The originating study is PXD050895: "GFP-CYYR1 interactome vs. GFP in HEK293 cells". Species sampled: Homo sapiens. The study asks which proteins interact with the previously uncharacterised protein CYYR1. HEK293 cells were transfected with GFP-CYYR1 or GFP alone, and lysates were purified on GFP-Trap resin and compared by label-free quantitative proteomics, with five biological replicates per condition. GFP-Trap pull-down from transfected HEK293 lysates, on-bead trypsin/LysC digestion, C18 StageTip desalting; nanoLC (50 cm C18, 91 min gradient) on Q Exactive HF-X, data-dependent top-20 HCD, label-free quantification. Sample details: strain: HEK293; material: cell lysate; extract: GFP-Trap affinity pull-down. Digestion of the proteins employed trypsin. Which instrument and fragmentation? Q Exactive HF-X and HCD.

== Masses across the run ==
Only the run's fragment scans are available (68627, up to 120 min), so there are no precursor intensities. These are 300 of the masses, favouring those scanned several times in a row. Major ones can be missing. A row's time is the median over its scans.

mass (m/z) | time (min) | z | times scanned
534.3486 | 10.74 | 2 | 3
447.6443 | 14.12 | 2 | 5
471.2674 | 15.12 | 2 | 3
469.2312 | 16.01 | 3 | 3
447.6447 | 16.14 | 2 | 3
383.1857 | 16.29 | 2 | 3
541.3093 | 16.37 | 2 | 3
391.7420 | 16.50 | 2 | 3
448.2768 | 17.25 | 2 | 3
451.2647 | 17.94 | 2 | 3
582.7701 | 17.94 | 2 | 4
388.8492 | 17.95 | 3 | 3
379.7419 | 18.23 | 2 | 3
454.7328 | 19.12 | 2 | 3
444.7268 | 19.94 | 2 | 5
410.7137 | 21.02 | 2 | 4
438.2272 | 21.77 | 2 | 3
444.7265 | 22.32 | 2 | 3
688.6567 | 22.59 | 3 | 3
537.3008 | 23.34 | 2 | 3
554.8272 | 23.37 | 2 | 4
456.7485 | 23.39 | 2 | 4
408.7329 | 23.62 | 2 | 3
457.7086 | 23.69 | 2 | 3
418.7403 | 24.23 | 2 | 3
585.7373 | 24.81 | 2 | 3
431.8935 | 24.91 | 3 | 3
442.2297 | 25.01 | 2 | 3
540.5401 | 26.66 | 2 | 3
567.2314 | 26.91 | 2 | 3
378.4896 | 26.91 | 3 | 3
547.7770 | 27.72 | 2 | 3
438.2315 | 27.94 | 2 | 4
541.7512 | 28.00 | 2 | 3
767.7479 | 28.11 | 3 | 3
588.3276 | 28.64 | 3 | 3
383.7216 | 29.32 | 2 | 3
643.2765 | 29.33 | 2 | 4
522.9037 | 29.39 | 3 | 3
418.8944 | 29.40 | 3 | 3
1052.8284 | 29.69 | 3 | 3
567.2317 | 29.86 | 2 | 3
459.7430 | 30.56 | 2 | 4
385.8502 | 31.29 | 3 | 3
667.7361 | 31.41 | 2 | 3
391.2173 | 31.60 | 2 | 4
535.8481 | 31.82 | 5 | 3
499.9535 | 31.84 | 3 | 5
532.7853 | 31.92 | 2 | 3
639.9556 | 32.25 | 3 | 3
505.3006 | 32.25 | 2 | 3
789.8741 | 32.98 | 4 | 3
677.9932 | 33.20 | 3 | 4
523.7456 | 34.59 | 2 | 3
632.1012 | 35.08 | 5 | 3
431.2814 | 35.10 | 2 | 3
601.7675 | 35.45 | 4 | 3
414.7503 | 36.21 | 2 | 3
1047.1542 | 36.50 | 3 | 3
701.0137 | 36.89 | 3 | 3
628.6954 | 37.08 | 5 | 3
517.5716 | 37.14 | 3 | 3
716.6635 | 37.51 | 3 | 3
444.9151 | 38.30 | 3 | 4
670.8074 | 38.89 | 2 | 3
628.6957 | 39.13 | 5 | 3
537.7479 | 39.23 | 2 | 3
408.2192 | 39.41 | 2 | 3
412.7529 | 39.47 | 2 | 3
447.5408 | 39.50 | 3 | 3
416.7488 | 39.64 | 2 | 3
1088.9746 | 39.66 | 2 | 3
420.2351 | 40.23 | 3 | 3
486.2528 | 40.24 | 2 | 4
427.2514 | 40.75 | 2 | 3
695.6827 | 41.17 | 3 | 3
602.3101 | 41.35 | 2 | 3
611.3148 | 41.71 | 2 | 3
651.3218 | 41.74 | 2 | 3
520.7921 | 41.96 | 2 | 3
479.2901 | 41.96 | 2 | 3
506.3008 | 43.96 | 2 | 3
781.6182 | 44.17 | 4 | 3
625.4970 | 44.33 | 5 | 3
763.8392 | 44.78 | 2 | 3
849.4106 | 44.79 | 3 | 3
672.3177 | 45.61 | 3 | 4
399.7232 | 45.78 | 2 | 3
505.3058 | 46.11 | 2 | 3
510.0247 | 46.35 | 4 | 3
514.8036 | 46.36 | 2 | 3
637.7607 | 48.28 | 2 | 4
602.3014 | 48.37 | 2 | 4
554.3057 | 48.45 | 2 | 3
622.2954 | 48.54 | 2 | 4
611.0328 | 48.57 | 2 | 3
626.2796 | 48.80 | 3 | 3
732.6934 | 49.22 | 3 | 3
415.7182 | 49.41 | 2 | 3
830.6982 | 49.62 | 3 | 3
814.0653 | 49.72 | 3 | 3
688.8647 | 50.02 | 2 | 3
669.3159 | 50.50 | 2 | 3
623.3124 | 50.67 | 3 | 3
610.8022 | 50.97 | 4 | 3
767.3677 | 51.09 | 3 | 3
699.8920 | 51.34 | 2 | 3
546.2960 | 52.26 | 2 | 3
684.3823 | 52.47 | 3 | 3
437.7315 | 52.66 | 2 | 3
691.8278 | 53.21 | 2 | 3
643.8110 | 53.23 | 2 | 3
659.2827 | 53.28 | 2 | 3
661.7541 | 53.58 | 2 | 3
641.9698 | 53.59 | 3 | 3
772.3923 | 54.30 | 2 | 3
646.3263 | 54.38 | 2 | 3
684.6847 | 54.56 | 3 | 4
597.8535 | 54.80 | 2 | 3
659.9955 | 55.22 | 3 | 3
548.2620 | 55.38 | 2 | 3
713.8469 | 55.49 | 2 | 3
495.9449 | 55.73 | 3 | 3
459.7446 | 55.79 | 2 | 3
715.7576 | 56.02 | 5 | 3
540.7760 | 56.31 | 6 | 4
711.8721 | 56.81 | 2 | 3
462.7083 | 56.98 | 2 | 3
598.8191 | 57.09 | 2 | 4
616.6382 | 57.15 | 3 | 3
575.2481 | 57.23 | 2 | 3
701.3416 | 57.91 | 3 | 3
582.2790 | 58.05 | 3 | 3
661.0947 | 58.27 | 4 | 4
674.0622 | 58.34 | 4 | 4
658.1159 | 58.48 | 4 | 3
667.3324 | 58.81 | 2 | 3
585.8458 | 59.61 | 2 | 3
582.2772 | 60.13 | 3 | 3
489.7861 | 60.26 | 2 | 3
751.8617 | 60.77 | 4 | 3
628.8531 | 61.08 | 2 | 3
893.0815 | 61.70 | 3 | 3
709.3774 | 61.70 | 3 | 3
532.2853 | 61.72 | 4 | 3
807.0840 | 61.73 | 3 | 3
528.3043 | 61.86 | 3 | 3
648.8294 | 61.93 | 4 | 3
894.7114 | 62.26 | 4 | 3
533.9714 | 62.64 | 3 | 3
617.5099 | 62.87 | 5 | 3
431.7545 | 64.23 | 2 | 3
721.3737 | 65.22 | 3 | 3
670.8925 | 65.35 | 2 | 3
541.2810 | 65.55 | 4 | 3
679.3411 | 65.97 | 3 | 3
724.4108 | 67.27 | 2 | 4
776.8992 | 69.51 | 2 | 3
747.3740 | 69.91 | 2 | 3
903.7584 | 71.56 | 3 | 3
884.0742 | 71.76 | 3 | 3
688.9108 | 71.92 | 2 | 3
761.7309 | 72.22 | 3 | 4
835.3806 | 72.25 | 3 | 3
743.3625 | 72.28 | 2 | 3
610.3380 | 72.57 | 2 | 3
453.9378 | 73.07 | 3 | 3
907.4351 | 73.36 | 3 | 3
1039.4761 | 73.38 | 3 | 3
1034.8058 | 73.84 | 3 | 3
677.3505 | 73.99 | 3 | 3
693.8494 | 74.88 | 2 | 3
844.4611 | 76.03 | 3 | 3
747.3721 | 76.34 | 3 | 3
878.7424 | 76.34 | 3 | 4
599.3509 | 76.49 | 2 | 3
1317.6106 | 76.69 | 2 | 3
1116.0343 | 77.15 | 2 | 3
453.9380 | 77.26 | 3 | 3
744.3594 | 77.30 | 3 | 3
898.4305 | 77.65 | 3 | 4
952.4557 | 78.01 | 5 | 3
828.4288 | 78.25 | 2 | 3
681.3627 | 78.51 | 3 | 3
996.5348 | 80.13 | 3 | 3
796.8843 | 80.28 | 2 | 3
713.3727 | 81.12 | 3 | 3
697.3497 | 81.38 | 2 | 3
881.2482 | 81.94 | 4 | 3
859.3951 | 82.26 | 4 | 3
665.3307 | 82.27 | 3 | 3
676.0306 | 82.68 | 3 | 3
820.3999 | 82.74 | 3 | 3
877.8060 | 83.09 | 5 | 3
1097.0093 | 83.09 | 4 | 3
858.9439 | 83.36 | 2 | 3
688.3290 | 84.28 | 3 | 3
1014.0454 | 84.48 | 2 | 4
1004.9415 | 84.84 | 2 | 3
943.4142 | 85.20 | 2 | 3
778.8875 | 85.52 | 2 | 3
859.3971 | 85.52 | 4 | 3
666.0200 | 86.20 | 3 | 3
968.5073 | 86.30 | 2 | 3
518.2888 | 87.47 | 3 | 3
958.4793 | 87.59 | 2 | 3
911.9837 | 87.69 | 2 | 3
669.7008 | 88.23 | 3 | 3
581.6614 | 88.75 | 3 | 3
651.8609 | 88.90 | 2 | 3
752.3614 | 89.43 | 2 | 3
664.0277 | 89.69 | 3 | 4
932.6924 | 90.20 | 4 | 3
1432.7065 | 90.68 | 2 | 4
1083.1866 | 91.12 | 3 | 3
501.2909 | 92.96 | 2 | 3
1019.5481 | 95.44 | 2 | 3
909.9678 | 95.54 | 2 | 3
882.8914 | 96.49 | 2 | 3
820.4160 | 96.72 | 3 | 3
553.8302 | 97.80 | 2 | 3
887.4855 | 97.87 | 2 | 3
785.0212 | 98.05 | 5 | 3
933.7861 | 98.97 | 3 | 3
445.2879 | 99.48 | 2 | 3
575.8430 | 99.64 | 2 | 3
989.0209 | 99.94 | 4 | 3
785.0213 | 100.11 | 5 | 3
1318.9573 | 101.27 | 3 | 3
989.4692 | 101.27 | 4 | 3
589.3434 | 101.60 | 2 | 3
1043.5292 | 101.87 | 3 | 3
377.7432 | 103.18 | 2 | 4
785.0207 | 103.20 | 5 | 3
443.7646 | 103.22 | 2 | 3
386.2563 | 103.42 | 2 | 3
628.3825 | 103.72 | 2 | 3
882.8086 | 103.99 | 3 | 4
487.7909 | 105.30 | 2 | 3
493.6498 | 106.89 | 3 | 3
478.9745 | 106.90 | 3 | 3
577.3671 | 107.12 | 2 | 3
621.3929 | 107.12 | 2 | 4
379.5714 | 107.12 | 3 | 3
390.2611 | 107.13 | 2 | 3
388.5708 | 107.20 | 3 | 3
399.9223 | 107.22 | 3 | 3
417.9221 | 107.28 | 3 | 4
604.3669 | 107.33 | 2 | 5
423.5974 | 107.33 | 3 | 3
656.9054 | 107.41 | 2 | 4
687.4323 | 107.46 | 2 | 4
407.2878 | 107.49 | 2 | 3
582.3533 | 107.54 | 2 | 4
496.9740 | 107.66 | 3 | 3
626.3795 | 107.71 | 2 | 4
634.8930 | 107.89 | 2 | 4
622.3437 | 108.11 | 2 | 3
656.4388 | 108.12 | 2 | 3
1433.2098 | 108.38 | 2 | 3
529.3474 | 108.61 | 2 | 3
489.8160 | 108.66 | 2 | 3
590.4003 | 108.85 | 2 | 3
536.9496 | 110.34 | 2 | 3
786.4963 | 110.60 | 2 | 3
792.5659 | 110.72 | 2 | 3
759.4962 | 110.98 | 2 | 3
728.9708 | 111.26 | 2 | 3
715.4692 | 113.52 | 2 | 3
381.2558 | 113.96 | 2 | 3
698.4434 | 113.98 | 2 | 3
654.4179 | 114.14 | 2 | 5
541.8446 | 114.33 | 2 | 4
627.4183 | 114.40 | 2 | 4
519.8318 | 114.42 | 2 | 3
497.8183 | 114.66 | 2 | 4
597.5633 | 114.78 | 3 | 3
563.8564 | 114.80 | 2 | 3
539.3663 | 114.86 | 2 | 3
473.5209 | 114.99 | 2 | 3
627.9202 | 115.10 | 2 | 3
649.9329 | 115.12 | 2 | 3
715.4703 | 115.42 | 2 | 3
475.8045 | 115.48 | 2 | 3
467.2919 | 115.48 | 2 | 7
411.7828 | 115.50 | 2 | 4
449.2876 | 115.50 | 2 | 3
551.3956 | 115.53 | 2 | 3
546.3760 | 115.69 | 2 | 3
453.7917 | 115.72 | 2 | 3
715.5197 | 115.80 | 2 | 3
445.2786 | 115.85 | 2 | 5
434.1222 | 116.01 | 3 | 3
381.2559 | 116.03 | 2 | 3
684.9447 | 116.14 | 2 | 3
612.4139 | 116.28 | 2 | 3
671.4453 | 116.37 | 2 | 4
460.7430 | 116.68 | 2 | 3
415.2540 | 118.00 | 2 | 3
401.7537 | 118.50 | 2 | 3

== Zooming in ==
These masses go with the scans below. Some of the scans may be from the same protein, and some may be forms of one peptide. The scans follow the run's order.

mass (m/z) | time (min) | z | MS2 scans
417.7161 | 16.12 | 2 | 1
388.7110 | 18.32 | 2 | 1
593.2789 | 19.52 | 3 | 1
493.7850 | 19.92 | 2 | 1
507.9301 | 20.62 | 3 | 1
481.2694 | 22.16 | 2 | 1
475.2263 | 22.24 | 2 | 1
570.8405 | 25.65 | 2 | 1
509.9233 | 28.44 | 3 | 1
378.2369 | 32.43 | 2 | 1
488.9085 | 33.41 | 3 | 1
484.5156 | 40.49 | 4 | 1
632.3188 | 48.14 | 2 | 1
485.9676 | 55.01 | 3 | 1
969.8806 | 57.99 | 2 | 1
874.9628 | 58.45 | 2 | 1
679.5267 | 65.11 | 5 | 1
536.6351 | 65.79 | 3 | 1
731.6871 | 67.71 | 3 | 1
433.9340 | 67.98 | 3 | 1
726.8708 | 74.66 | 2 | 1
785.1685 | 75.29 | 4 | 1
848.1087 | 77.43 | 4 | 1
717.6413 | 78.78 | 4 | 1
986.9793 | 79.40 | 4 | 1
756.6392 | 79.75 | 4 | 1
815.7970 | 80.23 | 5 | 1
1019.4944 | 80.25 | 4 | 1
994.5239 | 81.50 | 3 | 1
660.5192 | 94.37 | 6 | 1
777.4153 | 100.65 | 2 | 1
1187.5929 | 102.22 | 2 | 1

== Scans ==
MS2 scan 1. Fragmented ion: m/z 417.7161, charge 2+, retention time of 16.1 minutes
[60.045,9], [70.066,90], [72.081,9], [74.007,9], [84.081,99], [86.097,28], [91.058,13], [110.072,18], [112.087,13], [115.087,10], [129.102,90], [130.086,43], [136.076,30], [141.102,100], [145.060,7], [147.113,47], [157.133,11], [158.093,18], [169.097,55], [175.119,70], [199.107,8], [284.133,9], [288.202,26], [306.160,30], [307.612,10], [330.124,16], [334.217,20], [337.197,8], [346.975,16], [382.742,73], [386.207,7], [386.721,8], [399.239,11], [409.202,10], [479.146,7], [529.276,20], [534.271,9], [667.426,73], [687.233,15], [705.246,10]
Putative peptide: SGRVEMR
Chance of being right: 90%
Competing matches: none in contention
Annotated peaks: 60.045 is a1; 72.081 is imm V; 112.087 is imm R-17; 145.060 is b2; 158.093 is y1-17; 175.119 is y1; 284.133 is b3-17; 306.160 is y2; 409.202 is p-17^2; 529.276 is b5; 534.271 is y4

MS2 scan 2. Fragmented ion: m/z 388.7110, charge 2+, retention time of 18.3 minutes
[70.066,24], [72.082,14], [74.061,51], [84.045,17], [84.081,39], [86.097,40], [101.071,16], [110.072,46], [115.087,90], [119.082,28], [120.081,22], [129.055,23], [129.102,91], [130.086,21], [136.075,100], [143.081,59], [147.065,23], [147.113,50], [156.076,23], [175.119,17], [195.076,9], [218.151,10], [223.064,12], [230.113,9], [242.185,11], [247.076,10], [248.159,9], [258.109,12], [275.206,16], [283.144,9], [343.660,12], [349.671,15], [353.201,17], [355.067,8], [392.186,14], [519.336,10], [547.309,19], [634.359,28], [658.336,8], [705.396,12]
Putative peptide: TQDLTAK
Chance of being right: 85%
Competing matches: none in contention
Annotated peaks: 74.061 is a1; 84.045 is imm Q-17; 84.081 is imm K-17; 86.097 is imm L/I; 101.071 is imm Q; 129.102 is y1-18; 130.086 is y1-17; 147.113 is y1; 218.151 is y2; 230.113 is b2; 547.309 is y5; 658.336 is y6-17

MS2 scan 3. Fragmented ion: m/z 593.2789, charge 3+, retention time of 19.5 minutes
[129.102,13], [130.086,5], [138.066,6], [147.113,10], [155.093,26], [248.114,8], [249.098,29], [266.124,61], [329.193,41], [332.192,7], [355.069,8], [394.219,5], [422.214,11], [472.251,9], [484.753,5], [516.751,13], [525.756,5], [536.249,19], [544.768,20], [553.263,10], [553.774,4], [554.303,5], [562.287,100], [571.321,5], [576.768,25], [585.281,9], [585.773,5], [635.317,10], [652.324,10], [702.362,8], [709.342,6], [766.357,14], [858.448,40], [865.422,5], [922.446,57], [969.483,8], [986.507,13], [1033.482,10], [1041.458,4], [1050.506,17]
Putative peptide: none found

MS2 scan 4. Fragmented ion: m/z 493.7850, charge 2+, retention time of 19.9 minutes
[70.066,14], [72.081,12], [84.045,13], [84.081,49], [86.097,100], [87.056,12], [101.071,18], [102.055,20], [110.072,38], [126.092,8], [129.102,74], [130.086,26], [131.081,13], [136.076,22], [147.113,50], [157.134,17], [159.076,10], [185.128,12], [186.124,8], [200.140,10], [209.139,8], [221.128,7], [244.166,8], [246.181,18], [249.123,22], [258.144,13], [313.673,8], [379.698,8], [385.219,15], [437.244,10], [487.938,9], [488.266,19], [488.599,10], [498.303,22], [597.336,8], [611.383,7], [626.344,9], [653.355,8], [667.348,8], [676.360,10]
Putative peptide: LAQIREEK
Chance of being right: 90%
Competing matches: none in contention
Annotated peaks: 84.045 is imm E-18; 84.081 is imm K-17; 86.097 is imm L/I; 101.071 is imm Q; 102.055 is imm E; 129.102 is y1-18; 130.086 is y1-17; 147.113 is y1; 157.134 is a2; 185.128 is b2; 258.144 is y2-18; 437.244 is y7^2

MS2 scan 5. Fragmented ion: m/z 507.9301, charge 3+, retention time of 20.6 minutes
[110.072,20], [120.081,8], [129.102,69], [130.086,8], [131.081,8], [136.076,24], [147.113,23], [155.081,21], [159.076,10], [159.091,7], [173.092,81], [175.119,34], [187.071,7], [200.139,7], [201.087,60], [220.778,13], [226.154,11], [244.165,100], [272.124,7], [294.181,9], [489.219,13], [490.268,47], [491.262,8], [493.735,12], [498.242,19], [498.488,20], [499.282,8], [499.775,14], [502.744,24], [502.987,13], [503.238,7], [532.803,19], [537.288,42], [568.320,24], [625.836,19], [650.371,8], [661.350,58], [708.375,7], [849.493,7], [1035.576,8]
Putative peptide: AEADAGGTAKLPHQR
Chance of being right: 99%
Competing matches: none in contention
Annotated peaks: 110.072 is imm H; 131.081 is GT-28 internal; 159.076 is GT internal; 173.092 is a2; 175.119 is y1; 187.071 is AD internal; 200.139 is AK internal; 201.087 is b2; 272.124 is b3; 532.803 is y10^2; 537.288 is y4; 568.320 is y11^2; 625.836 is y12^2; 650.371 is y5; 661.350 is y13^2

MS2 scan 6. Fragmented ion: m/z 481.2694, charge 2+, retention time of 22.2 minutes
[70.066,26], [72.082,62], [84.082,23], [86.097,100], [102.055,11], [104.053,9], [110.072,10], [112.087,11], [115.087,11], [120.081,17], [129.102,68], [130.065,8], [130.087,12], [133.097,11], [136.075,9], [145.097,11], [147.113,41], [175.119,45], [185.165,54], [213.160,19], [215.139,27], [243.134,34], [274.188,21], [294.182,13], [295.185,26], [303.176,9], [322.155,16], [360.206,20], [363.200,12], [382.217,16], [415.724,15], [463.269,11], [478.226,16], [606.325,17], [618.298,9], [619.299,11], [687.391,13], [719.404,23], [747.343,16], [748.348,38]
Putative peptide: LELKDTSR
Chance of being right: 99%
Competing matches: none in contention
Annotated peaks: 84.082 is imm K-17; 86.097 is imm L/I; 102.055 is imm E; 112.087 is imm R-17; 175.119 is y1; 215.139 is a2; 243.134 is b2; 360.206 is y6^2; 363.200 is y3; 415.724 is y7-18^2; 478.226 is y4; 606.325 is y5; 719.404 is y6

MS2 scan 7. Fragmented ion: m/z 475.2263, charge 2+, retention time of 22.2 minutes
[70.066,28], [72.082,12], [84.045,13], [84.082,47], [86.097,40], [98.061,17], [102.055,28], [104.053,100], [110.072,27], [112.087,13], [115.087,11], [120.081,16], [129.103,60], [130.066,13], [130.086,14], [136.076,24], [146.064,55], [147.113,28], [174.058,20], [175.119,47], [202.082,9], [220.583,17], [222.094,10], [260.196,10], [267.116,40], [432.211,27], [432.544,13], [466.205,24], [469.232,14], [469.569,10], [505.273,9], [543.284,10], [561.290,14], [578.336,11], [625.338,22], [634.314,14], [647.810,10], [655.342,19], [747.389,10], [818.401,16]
Putative peptide: MYEEHLK
Chance of being right: 99%
Competing matches: none in contention
Annotated peaks: 84.045 is imm E-18; 84.082 is imm K-17; 86.097 is imm L/I; 102.055 is imm E; 104.053 is imm M; 110.072 is imm H; 129.103 is y1-18; 130.086 is y1-17; 136.076 is imm Y; 147.113 is y1; 260.196 is y2; 267.116 is a2; 655.342 is y5; 818.401 is y6

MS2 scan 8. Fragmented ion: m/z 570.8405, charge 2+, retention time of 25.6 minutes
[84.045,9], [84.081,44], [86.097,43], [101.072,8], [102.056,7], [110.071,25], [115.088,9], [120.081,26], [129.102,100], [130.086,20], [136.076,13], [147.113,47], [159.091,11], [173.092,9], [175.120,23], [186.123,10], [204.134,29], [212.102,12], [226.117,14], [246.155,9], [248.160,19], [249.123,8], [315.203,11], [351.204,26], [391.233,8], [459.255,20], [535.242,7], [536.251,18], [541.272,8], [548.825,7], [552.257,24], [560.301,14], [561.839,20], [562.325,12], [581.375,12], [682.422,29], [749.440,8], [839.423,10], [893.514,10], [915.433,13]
Putative peptide: RTPIITPNTK
Chance of being right: 80%
Competing matches: none in contention
Annotated peaks: 84.081 is imm K-17; 86.097 is imm L/I; 129.102 is y1-18; 130.086 is y1-17; 147.113 is y1; 248.160 is y2; 459.255 is y4; 560.301 is y5; 561.839 is p-18^2; 562.325 is p-17^2; 581.375 is b5; 682.422 is b6; 893.514 is b8

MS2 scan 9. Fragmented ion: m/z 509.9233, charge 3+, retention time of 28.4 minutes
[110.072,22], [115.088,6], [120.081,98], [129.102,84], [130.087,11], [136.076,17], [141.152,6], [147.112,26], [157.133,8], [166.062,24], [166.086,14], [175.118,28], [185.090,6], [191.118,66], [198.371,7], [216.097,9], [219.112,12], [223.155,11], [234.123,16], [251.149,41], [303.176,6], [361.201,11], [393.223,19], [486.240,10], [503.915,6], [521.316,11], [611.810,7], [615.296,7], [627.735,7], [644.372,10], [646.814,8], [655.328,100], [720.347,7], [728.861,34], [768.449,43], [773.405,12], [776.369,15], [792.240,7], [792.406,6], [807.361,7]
Putative peptide: AFSTREDAEKFAR
Chance of being right: 99%
Competing matches: none in contention
Annotated peaks: 120.081 is imm F; 175.118 is y1; 191.118 is a2; 219.112 is b2; 361.201 is y6^2; 393.223 is y3; 486.240 is y12^3; 503.915 is p-18^3; 521.316 is y4; 611.810 is y10^2; 646.814 is y11-17^2; 655.328 is y11^2; 720.347 is y12-17^2; 728.861 is y12^2; 807.361 is b7

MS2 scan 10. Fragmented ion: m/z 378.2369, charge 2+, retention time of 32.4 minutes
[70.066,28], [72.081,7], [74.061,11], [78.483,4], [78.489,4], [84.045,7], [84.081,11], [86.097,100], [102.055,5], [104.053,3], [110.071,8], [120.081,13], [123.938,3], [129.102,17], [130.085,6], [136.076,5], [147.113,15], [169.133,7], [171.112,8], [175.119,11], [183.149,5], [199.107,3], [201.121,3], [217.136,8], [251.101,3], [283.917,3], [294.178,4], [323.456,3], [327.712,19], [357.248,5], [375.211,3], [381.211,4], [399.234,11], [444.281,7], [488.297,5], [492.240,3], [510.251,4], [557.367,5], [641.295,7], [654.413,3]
Putative peptide: TPISPLK
Chance of being right: 98%
Competing matches: none in contention
Annotated peaks: 70.066 is imm P; 74.061 is a1; 84.081 is imm K-17; 86.097 is imm L/I; 129.102 is y1-18; 130.085 is y1-17; 147.113 is y1; 171.112 is a2; 199.107 is b2; 201.121 is IS internal; 294.178 is b3-18; 327.712 is y6^2; 357.248 is y3; 381.211 is b4-18; 444.281 is y4; 557.367 is y5; 654.413 is y6

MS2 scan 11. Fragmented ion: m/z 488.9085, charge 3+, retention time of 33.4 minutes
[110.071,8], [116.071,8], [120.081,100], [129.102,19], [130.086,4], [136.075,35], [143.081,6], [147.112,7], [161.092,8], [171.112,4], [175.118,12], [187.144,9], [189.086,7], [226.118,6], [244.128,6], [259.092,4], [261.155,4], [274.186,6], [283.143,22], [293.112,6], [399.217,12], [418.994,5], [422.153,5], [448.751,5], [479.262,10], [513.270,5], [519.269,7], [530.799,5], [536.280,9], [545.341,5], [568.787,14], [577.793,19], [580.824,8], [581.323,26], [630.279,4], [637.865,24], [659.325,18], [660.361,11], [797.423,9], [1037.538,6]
Putative peptide: FYEEVHDLERK
Chance of being right: 99%
Competing matches: none in contention
Annotated peaks: 110.071 is imm H; 120.081 is imm F; 129.102 is y1-18; 130.086 is y1-17; 136.075 is imm Y; 147.112 is y1; 259.092 is EE internal; 283.143 is a2; 293.112 is YE internal; 399.217 is y6^2; 422.153 is YEE internal; 448.751 is y7^2; 513.270 is y8^2; 545.341 is y4; 568.787 is y9-18^2; 577.793 is y9^2; 659.325 is y10^2; 660.361 is y5; 797.423 is y6

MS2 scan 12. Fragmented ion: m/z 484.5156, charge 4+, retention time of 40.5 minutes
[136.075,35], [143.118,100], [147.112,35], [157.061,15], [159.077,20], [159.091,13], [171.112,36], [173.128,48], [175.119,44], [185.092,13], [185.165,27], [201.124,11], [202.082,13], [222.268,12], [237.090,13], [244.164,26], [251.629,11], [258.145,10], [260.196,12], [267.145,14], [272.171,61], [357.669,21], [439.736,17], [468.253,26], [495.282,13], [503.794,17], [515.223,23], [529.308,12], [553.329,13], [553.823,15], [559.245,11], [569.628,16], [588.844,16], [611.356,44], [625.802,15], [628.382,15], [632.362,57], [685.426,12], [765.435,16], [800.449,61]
Putative peptide: NSAGQTLSAVQLHVKEPR
Chance of being right: 99%
Competing matches: none in contention
Annotated peaks: 175.119 is y1; 202.082 is b2; 258.145 is SAV internal; 272.171 is y2; 495.282 is y8-17^2; 503.794 is y8^2; 529.308 is y4; 553.329 is y9^2; 559.245 is b6; 588.844 is y10^2; 611.356 is y5-17; 628.382 is y5; 632.362 is y11^2; 765.435 is y6

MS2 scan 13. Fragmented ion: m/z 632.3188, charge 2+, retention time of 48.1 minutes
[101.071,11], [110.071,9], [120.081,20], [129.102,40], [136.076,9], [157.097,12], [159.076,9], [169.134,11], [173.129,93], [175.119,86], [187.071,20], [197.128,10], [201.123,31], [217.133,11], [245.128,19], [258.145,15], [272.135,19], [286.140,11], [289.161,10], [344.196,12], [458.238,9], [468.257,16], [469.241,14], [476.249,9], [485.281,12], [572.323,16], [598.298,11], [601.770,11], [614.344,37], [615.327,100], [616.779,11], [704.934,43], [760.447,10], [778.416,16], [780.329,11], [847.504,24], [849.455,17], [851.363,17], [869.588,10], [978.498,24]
Putative peptide: DAVEAYQLAQR
Chance of being right: 99%
Competing matches: none in contention
Annotated peaks: 101.071 is imm Q; 136.076 is imm Y; 159.076 is a2; 175.119 is y1; 187.071 is b2; 258.145 is a3; 286.140 is b3; 476.249 is AYQL internal; 778.416 is y6; 849.455 is y7; 978.498 is y8

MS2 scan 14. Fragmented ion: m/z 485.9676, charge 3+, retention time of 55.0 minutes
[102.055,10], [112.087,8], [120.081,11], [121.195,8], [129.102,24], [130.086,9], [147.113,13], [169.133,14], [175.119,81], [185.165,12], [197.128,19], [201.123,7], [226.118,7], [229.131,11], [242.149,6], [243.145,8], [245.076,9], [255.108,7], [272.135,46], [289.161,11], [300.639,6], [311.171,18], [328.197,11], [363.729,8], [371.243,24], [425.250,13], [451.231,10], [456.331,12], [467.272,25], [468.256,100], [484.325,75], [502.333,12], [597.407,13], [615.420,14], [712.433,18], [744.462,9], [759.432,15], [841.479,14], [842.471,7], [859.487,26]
Putative peptide: RTLLIDELNKLK
Chance of being right: 99%
Competing matches: none in contention
Annotated peaks: 102.055 is imm E; 112.087 is imm R-17; 129.102 is y1-18; 130.086 is y1-17; 147.113 is y1; 363.729 is y6-18^2; 371.243 is b3; 456.331 is a4; 484.325 is b4; 502.333 is y4; 597.407 is b5; 615.420 is y5; 712.433 is b6; 744.462 is y6; 841.479 is b7; 842.471 is y7-17; 859.487 is y7

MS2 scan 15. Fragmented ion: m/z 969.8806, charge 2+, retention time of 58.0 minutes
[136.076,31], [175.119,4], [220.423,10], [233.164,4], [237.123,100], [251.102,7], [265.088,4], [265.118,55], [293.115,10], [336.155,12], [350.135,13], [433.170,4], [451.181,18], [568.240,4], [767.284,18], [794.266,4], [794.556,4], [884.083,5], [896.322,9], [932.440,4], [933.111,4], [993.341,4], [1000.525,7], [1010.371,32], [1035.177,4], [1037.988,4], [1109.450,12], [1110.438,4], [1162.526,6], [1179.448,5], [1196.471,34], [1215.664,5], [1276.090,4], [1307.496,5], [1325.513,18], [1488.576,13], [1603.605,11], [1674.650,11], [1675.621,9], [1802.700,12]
Putative peptide: TYADYESVNECM[Oxidation]E[Dehydrated]GVCK
Chance of being right: 80%
Competing matches: none in contention
Annotated peaks: 136.076 is imm Y; 237.123 is a2; 265.118 is b2; 293.115 is YE internal; 336.155 is b3; 350.135 is YAD internal; 433.170 is b4-18; 451.181 is b4; 767.284 is y7; 896.322 is y8; 993.341 is y9-17; 1010.371 is y9; 1109.450 is y10; 1179.448 is y11-17; 1196.471 is y11; 1307.496 is y12-18; 1325.513 is y12; 1488.576 is y13; 1603.605 is y14; 1674.650 is y15

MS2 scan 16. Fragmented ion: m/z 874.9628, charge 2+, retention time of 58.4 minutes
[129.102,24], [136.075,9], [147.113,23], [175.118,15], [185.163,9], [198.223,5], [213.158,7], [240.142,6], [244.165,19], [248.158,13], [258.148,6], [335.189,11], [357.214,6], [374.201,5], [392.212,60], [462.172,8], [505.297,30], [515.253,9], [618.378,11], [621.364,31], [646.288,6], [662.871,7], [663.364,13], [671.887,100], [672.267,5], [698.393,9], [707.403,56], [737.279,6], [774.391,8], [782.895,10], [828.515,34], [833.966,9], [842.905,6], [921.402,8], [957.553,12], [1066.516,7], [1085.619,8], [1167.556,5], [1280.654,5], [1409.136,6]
Putative peptide: unknown

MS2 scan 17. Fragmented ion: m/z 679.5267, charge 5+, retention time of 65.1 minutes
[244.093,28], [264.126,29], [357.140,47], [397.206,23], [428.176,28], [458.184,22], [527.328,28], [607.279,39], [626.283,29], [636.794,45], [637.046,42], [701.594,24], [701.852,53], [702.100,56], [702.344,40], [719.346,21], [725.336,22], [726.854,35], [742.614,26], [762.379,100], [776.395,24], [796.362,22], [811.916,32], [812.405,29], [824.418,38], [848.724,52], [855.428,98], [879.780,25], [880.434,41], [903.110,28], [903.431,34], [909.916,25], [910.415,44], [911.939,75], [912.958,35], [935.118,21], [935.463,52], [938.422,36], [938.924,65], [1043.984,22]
Putative peptide: no peptide assigned

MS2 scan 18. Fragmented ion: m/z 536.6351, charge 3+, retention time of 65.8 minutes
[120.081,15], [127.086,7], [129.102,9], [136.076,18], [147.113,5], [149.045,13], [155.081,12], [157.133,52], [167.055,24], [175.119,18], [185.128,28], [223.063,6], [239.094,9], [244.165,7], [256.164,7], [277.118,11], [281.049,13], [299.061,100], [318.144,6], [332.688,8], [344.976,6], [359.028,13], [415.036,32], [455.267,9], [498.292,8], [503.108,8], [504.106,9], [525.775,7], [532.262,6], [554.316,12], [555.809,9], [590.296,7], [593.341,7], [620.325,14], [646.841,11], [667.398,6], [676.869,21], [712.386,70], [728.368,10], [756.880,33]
Putative peptide: ALAIEDRFVYIAAR
Chance of being right: 90%
Competing matches: none in contention
Annotated peaks: 120.081 is imm F; 136.076 is imm Y; 157.133 is a2; 175.119 is y1; 185.128 is b2; 256.164 is b3; 498.292 is b5; 555.809 is y9^2; 593.341 is y5; 620.325 is y10^2; 676.869 is y11^2; 712.386 is y12^2

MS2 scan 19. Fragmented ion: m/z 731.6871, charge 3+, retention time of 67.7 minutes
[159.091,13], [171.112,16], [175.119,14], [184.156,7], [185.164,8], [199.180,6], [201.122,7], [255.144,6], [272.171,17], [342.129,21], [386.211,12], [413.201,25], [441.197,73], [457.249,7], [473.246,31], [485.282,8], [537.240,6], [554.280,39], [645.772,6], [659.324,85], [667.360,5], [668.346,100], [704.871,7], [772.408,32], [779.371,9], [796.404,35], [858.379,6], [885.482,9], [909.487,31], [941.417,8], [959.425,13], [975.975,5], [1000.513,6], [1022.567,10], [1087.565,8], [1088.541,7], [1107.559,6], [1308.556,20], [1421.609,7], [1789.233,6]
Putative peptide: AVEKGEEDTFSDLIWSNPR
Chance of being right: 99%
Competing matches: none in contention
Annotated peaks: 159.091 is imm W; 171.112 is b2; 175.119 is y1; 255.144 is y2-17; 272.171 is y2; 386.211 is y3; 473.246 is y4; 645.772 is b12-18^2; 659.324 is y5; 668.346 is y11^2; 772.408 is y6; 858.379 is b8; 885.482 is y7; 941.417 is b9-18; 959.425 is b9; 1000.513 is y8; 1087.565 is y9; 1308.556 is b12

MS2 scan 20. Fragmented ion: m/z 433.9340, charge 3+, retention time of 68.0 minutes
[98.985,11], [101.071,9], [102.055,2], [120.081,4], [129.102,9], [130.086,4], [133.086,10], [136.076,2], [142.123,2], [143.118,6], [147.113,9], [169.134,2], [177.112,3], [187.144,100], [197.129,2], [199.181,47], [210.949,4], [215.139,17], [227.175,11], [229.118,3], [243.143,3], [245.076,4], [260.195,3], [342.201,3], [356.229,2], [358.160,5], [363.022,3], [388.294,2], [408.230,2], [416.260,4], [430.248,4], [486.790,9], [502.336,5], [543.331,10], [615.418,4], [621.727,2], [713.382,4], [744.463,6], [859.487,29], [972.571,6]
Compared with scan 14, this peptide measures about 156.10 Da lighter. The peaks in common include scan 14's y1, y4, y5, y6 and y7. Shifted by that mass: that scan's b3 to 215.139 (b2 here).
Putative peptide: TLLIDELNKLK
Chance of being right: 99%
Competing matches: none in contention
Annotated peaks: 102.055 is imm E; 129.102 is y1-18; 130.086 is y1-17; 147.113 is y1; 187.144 is a2; 197.129 is b2-18; 199.181 is LL-28 internal; 215.139 is b2; 227.175 is LL internal; 229.118 is ID internal; 243.143 is NK internal; 245.076 is DE internal; 260.195 is y2; 342.201 is LID internal; 356.229 is LNK internal; 358.160 is IDE internal; 388.294 is y3; 430.248 is y7^2; 486.790 is y8^2; 502.336 is y4; 543.331 is y9^2; 615.418 is y5; 744.463 is y6; 859.487 is y7; 972.571 is y8

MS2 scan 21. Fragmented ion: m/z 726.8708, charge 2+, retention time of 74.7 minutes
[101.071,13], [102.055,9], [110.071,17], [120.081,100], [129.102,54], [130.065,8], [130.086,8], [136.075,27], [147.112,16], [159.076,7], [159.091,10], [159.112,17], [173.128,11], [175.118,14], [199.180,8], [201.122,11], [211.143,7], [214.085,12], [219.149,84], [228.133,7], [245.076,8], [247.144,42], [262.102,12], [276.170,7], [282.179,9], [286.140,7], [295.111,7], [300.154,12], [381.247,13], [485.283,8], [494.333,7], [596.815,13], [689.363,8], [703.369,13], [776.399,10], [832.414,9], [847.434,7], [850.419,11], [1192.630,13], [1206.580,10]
Putative peptide: FVADGIFKAELNE
Chance of being right: 70%
Competing matches: none in contention
Annotated peaks: 102.055 is imm E; 120.081 is imm F; 219.149 is a2; 228.133 is LN internal; 245.076 is y2-17; 247.144 is b2; 262.102 is y2; 276.170 is FK internal; 286.140 is VAD internal; 703.369 is y6; 832.414 is y7-18; 850.419 is y7; 1206.580 is y11

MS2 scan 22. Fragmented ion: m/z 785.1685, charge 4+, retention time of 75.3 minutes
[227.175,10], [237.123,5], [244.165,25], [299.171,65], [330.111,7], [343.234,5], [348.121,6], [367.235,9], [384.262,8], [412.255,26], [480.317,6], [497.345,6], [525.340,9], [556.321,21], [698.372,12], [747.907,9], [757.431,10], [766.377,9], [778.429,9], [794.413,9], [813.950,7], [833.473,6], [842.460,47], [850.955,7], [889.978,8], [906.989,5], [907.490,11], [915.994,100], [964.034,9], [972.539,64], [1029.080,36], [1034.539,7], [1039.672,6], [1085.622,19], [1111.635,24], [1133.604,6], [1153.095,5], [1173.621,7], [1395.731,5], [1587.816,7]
Putative peptide: LVEGILHAPDAGWGNLVYVVNYPKDNKR
Chance of being right: 90%
Competing matches: none in contention
Annotated peaks: 698.372 is y11^2; 747.907 is y12^2; 757.431 is y6; 833.473 is b8; 889.978 is y15^2; 1034.539 is y8; 1133.604 is y9; 1153.095 is y20^2; 1173.621 is b12; 1395.731 is y11
Probably mixed in: GQLLIFGATNWDLIGRKEVPK/3 at m/z 785.77, with 244.165 is y2; 299.171 is b3; 343.234 is y3; 412.255 is b4; 525.340 is b5

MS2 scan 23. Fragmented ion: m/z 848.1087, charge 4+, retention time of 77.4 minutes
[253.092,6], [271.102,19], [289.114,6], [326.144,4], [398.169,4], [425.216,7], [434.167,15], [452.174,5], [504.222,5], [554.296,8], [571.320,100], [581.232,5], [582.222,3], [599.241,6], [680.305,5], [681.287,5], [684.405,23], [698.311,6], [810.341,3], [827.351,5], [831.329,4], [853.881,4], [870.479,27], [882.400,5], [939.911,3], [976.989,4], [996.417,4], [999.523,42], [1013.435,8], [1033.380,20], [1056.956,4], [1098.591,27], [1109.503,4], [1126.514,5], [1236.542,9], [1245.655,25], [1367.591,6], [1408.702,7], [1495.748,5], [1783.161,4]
Putative peptide: MRSEPDDSDPFSFDGPEIM[Oxidation]GCT[Dehydrated]GCQIDWKK
Chance of being right: 20%
Competing matches: MRSEPDDSDPFSFDGPEIM[Oxidation]GCTGCQID[Dehydrated]WKK, 15%
Annotated peaks under the best match: 504.222 is b4; 831.329 is b7; 853.881 is y15^2; 882.400 is y16^2; 939.911 is y17^2; 1013.435 is y18^2; 1033.380 is b9; 1056.956 is y19^2; 1236.542 is y22^2; 1367.591 is y12

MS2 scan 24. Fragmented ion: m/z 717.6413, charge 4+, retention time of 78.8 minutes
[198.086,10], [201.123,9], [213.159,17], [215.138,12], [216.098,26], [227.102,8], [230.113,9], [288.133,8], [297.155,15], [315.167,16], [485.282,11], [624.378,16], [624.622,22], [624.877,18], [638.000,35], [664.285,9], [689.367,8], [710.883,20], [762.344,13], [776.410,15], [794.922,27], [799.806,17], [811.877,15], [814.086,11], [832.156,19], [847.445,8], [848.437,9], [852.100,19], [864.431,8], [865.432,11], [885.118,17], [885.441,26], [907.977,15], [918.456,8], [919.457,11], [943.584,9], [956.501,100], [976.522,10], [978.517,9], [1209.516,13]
Putative peptide: NTVLLTWKPPEPAPETPFIYRLER
Chance of being right: 90%
Competing matches: none in contention
Annotated peaks: 198.086 is b2-18; 201.123 is TV internal; 213.159 is VL internal; 215.138 is LT internal; 216.098 is b2; 227.102 is PE internal; 288.133 is TW internal; 297.155 is b3-18; 315.167 is b3; 624.378 is b6-18; 638.000 is y16^3; 710.883 is y11^2; 776.410 is y19^3; 794.922 is y13^2; 907.977 is y15^2; 956.501 is y16^2

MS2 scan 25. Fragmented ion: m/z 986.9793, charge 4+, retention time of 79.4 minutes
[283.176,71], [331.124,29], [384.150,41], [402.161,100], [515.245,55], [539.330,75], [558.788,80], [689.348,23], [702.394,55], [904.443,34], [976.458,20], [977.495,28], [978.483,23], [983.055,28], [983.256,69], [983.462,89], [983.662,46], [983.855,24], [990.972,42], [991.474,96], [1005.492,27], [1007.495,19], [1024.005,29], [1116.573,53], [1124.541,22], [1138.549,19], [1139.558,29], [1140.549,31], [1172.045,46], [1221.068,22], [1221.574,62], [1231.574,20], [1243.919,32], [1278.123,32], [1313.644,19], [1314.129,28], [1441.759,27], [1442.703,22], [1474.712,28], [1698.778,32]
Putative peptide: TLNSSAASQHPEYLVSPDPEHLEPIDPKELLEECR picked at isotope +1
Chance of being right: 50%
Competing matches: TLN[Deamidated]SSAASQHPEYLVSPDPEHLEPIDPKELLEECR, 5%
Annotated peaks under the best match: 558.788 is y9^2; 1024.005 is y17^2; 1116.573 is y9; 1231.574 is y10; 1243.919 is y33^3; 1441.759 is y12

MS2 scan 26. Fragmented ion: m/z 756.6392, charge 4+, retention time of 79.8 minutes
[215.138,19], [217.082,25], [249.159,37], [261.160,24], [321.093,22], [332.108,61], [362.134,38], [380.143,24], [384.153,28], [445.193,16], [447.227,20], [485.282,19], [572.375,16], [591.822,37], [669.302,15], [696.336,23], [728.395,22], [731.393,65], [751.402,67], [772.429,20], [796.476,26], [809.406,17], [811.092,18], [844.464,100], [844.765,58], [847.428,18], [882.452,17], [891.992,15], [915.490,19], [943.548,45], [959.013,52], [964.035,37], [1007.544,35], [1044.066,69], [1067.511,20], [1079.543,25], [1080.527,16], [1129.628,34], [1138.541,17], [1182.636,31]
Putative peptide: ESYITDDIGISTWKEQTFLSHGALLAK
Chance of being right: 90%
Competing matches: none in contention
Annotated peaks: 217.082 is b2; 332.108 is TDD internal; 362.134 is b3-18; 380.143 is b3; 445.193 is ITDD internal; 572.375 is y6; 772.429 is y21^3; 796.476 is y8; 915.490 is y16^2; 959.013 is y17^2; 1044.066 is y19^2

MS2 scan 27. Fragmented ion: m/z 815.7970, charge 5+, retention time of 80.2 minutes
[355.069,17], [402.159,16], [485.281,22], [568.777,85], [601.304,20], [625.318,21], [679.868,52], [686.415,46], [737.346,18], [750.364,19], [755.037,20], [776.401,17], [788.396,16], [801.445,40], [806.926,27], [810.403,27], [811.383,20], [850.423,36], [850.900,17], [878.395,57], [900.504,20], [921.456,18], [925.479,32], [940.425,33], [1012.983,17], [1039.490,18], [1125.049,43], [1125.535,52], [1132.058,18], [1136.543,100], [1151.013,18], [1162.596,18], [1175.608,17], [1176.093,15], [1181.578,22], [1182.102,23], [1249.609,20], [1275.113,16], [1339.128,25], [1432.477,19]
Putative peptide: SKGHGFITPADGGPDIFLHISDVEGEYVPVEGDEVTYK
Chance of being right: 60%
Competing matches: none in contention
Annotated peaks: 568.777 is y10^2; 737.346 is y6-17; 755.037 is b22^3; 811.383 is y7; 925.479 is b9; 940.425 is y8; 1039.490 is y9; 1132.058 is b22^2; 1136.543 is y10; 1181.578 is b23^2; 1339.128 is b26^2

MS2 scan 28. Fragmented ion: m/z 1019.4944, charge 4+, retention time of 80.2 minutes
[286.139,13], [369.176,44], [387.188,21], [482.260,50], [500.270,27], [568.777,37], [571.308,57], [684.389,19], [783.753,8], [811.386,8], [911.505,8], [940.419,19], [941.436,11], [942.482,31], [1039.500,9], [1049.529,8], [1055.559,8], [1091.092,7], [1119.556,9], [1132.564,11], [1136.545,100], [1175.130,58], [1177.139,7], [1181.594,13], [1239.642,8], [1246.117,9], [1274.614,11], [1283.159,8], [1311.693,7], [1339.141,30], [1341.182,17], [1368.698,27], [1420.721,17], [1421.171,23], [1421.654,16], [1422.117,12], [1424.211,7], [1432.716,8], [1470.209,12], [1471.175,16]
Putative peptide: SKGHGFITPADGGPDIFLHISDVEGEYVPVEGDEVTYK
Chance of being right: 60%
Competing matches: none in contention
Annotated peaks: 286.139 is VEG internal; 369.176 is y6-17^2; 568.777 is y10^2; 811.386 is y7; 940.419 is y8; 1039.500 is y9; 1136.545 is y10; 1181.594 is b23^2; 1246.117 is b24^2; 1274.614 is b25^2; 1339.141 is b26^2; 1470.209 is b28^2

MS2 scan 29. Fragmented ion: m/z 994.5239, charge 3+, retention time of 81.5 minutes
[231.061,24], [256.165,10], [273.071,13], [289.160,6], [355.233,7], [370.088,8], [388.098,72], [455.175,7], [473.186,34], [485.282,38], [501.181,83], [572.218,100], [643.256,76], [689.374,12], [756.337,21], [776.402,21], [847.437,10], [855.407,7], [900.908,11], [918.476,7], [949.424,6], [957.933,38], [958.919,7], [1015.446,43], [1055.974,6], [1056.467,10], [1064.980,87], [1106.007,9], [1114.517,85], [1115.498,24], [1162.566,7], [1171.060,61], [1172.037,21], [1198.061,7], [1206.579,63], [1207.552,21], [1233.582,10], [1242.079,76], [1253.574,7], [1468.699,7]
Putative peptide: LVEGILHAPDAGWGNLVYVVNYPKDNK
Chance of being right: 50%
Competing matches: none in contention
Annotated peaks: no assignments

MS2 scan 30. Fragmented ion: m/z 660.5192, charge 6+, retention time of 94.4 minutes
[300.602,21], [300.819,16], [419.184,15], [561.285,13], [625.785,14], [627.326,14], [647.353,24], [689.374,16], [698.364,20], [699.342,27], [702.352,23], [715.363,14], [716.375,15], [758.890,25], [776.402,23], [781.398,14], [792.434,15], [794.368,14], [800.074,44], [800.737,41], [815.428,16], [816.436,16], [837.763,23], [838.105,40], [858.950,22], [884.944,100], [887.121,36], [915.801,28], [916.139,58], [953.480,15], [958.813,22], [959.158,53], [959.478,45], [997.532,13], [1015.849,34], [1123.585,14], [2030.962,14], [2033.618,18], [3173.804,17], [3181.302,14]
Putative peptide: not identified

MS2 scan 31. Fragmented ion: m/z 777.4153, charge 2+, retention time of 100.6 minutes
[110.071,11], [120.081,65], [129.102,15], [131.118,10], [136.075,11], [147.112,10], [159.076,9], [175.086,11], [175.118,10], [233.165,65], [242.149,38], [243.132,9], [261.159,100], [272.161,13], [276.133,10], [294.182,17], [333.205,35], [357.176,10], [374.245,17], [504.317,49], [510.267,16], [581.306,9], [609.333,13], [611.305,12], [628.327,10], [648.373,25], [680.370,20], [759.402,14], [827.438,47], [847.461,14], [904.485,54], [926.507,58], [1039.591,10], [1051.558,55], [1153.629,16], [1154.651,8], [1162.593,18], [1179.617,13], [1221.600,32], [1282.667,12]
Putative peptide: SALENIVFAVTRFS
Chance of being right: 90%
Competing matches: none in contention
Annotated peaks: 120.081 is imm F; 159.076 is b2; 272.161 is b3; 357.176 is LEN internal; 510.267 is y4; 609.333 is y5; 611.305 is b6-17; 628.327 is b6; 680.370 is y6; 827.438 is y7; 926.507 is y8; 1039.591 is y9; 1153.629 is y10; 1282.667 is y11

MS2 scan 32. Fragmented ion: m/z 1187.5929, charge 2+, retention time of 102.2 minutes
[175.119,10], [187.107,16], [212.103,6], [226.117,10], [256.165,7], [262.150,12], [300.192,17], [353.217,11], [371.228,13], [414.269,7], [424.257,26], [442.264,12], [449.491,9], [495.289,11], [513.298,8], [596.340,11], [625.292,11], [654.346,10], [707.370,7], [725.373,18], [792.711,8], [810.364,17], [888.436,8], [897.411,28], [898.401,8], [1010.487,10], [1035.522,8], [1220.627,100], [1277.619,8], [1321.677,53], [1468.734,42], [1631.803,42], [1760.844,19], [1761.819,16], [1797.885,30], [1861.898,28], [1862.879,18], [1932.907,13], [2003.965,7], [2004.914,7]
Putative peptide: SVLAAATEYFTPLLSGQFSESR
Chance of being right: 90%
Competing matches: none in contention
Annotated peaks: 175.119 is y1; 187.107 is b2; 256.165 is LAA internal; 262.150 is y2; 300.192 is b3; 353.217 is b4-18; 371.228 is b4; 414.269 is a5; 424.257 is b5-18; 442.264 is b5; 495.289 is b6-18; 513.298 is b6; 596.340 is b7-18; 625.292 is y5; 725.373 is b8-18; 810.364 is y7; 888.436 is b9-18; 897.411 is y8; 1010.487 is y9; 1035.522 is b10-18; 1220.627 is y11; 1321.677 is y12; 1468.734 is y13; 1631.803 is y14; 1760.844 is y15; 1861.898 is y16; 1932.907 is y17; 2003.965 is y18

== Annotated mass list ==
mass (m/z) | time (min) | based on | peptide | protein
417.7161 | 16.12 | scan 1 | SGRVEMR | KLHL11
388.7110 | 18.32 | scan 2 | TQDLTAK | ANKLE2
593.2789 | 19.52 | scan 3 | unassigned | -
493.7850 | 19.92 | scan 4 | LAQIREEK | DYNC1I2 (or a close relative)
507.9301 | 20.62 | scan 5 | AEADAGGTAKLPHQR | ITPK1
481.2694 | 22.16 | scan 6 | LELKDTSR | ANLN
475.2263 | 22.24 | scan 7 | MYEEHLK | ERH
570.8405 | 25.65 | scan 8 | RTPIITPNTK (uncertain) | ANLN, if the peptide is right
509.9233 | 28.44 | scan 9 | AFSTREDAEKFAR | ANKLE2
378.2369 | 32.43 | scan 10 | TPISPLK | ANLN (or a close relative)
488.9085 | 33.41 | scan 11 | FYEEVHDLERK | NAP1L1 (or a close relative)
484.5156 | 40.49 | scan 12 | NSAGQTLSAVQLHVKEPR | OBSL1
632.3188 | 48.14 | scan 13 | DAVEAYQLAQR | MYSM1
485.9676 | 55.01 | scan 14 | RTLLIDELNKLK | ANLN
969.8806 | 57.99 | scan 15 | TYADYESVNECM[Oxidation]E[Dehydrated]GVCK (uncertain) | ERH, if the peptide is right
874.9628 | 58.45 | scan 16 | unassigned | -
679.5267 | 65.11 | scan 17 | unassigned | -
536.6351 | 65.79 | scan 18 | ALAIEDRFVYIAAR | KLHL11
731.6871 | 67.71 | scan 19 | AVEKGEEDTFSDLIWSNPR | ANKLE2
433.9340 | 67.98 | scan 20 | TLLIDELNKLK | ANLN
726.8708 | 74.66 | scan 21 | FVADGIFKAELNE (uncertain) | RPS3, if the peptide is right
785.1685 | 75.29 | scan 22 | LVEGILHAPDAGWGNLVYVVNYPKDNKR | TARDBP
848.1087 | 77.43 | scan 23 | MRSEPDDSDPFSFDGPEIM[Oxidation]GCT[Dehydrated]GCQIDWKK (only a guess) | NAP1L1, if the peptide is right
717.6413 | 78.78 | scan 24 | NTVLLTWKPPEPAPETPFIYRLER | OBSL1
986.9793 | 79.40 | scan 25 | TLNSSAASQHPEYLVSPDPEHLEPIDPKELLEECR picked at isotope +1 (uncertain) | NOCT, if the peptide is right
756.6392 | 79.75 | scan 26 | ESYITDDIGISTWKEQTFLSHGALLAK | PDSS2
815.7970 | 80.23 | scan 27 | SKGHGFITPADGGPDIFLHISDVEGEYVPVEGDEVTYK (uncertain) | CARHSP1, if the peptide is right
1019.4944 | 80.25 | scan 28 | SKGHGFITPADGGPDIFLHISDVEGEYVPVEGDEVTYK (uncertain) | CARHSP1, if the peptide is right
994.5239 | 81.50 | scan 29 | LVEGILHAPDAGWGNLVYVVNYPKDNK (only a guess) | TARDBP, if the peptide is right
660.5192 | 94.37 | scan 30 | unassigned | -
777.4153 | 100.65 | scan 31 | SALENIVFAVTRFS | PDSS2
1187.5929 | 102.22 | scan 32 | SVLAAATEYFTPLLSGQFSESR | KLHL11

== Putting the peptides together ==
- Scans 1, 18 and 32: 3 peptides of Kelch-like protein 11 (KLHL11, Q9NVR0). These scans cover residues 113-141 and 496-509 of its 708 residues.
- Scans 2, 9 and 19: 3 peptides of Ankyrin repeat and LEM domain-containing protein 2 (ANKLE2, Q86XL3). These scans cover residues 239-251, 306-312 and 316-334 of its 938 residues.
- Scans 6, 10, 14 and 20: 4 peptides of Anillin (ANLN, Q9NQW6). These scans cover residues 320-326, 631-638 and 770-781 of its 1124 residues. 1 of the peptides could also come from a close relative. Scan 8 may belong here too.
- Scans 12 and 24: 2 peptides of Obscurin-like protein 1 (OBSL1, O75147). These scans cover residues 323-340 and 532-555 of its 1896 residues.
- Scans 26 and 31: 2 peptides of All trans-polyprenyl-diphosphate synthase PDSS2 (PDSS2, Q86YH6). These scans cover residues 235-261 and 386-399 of its 399 residues.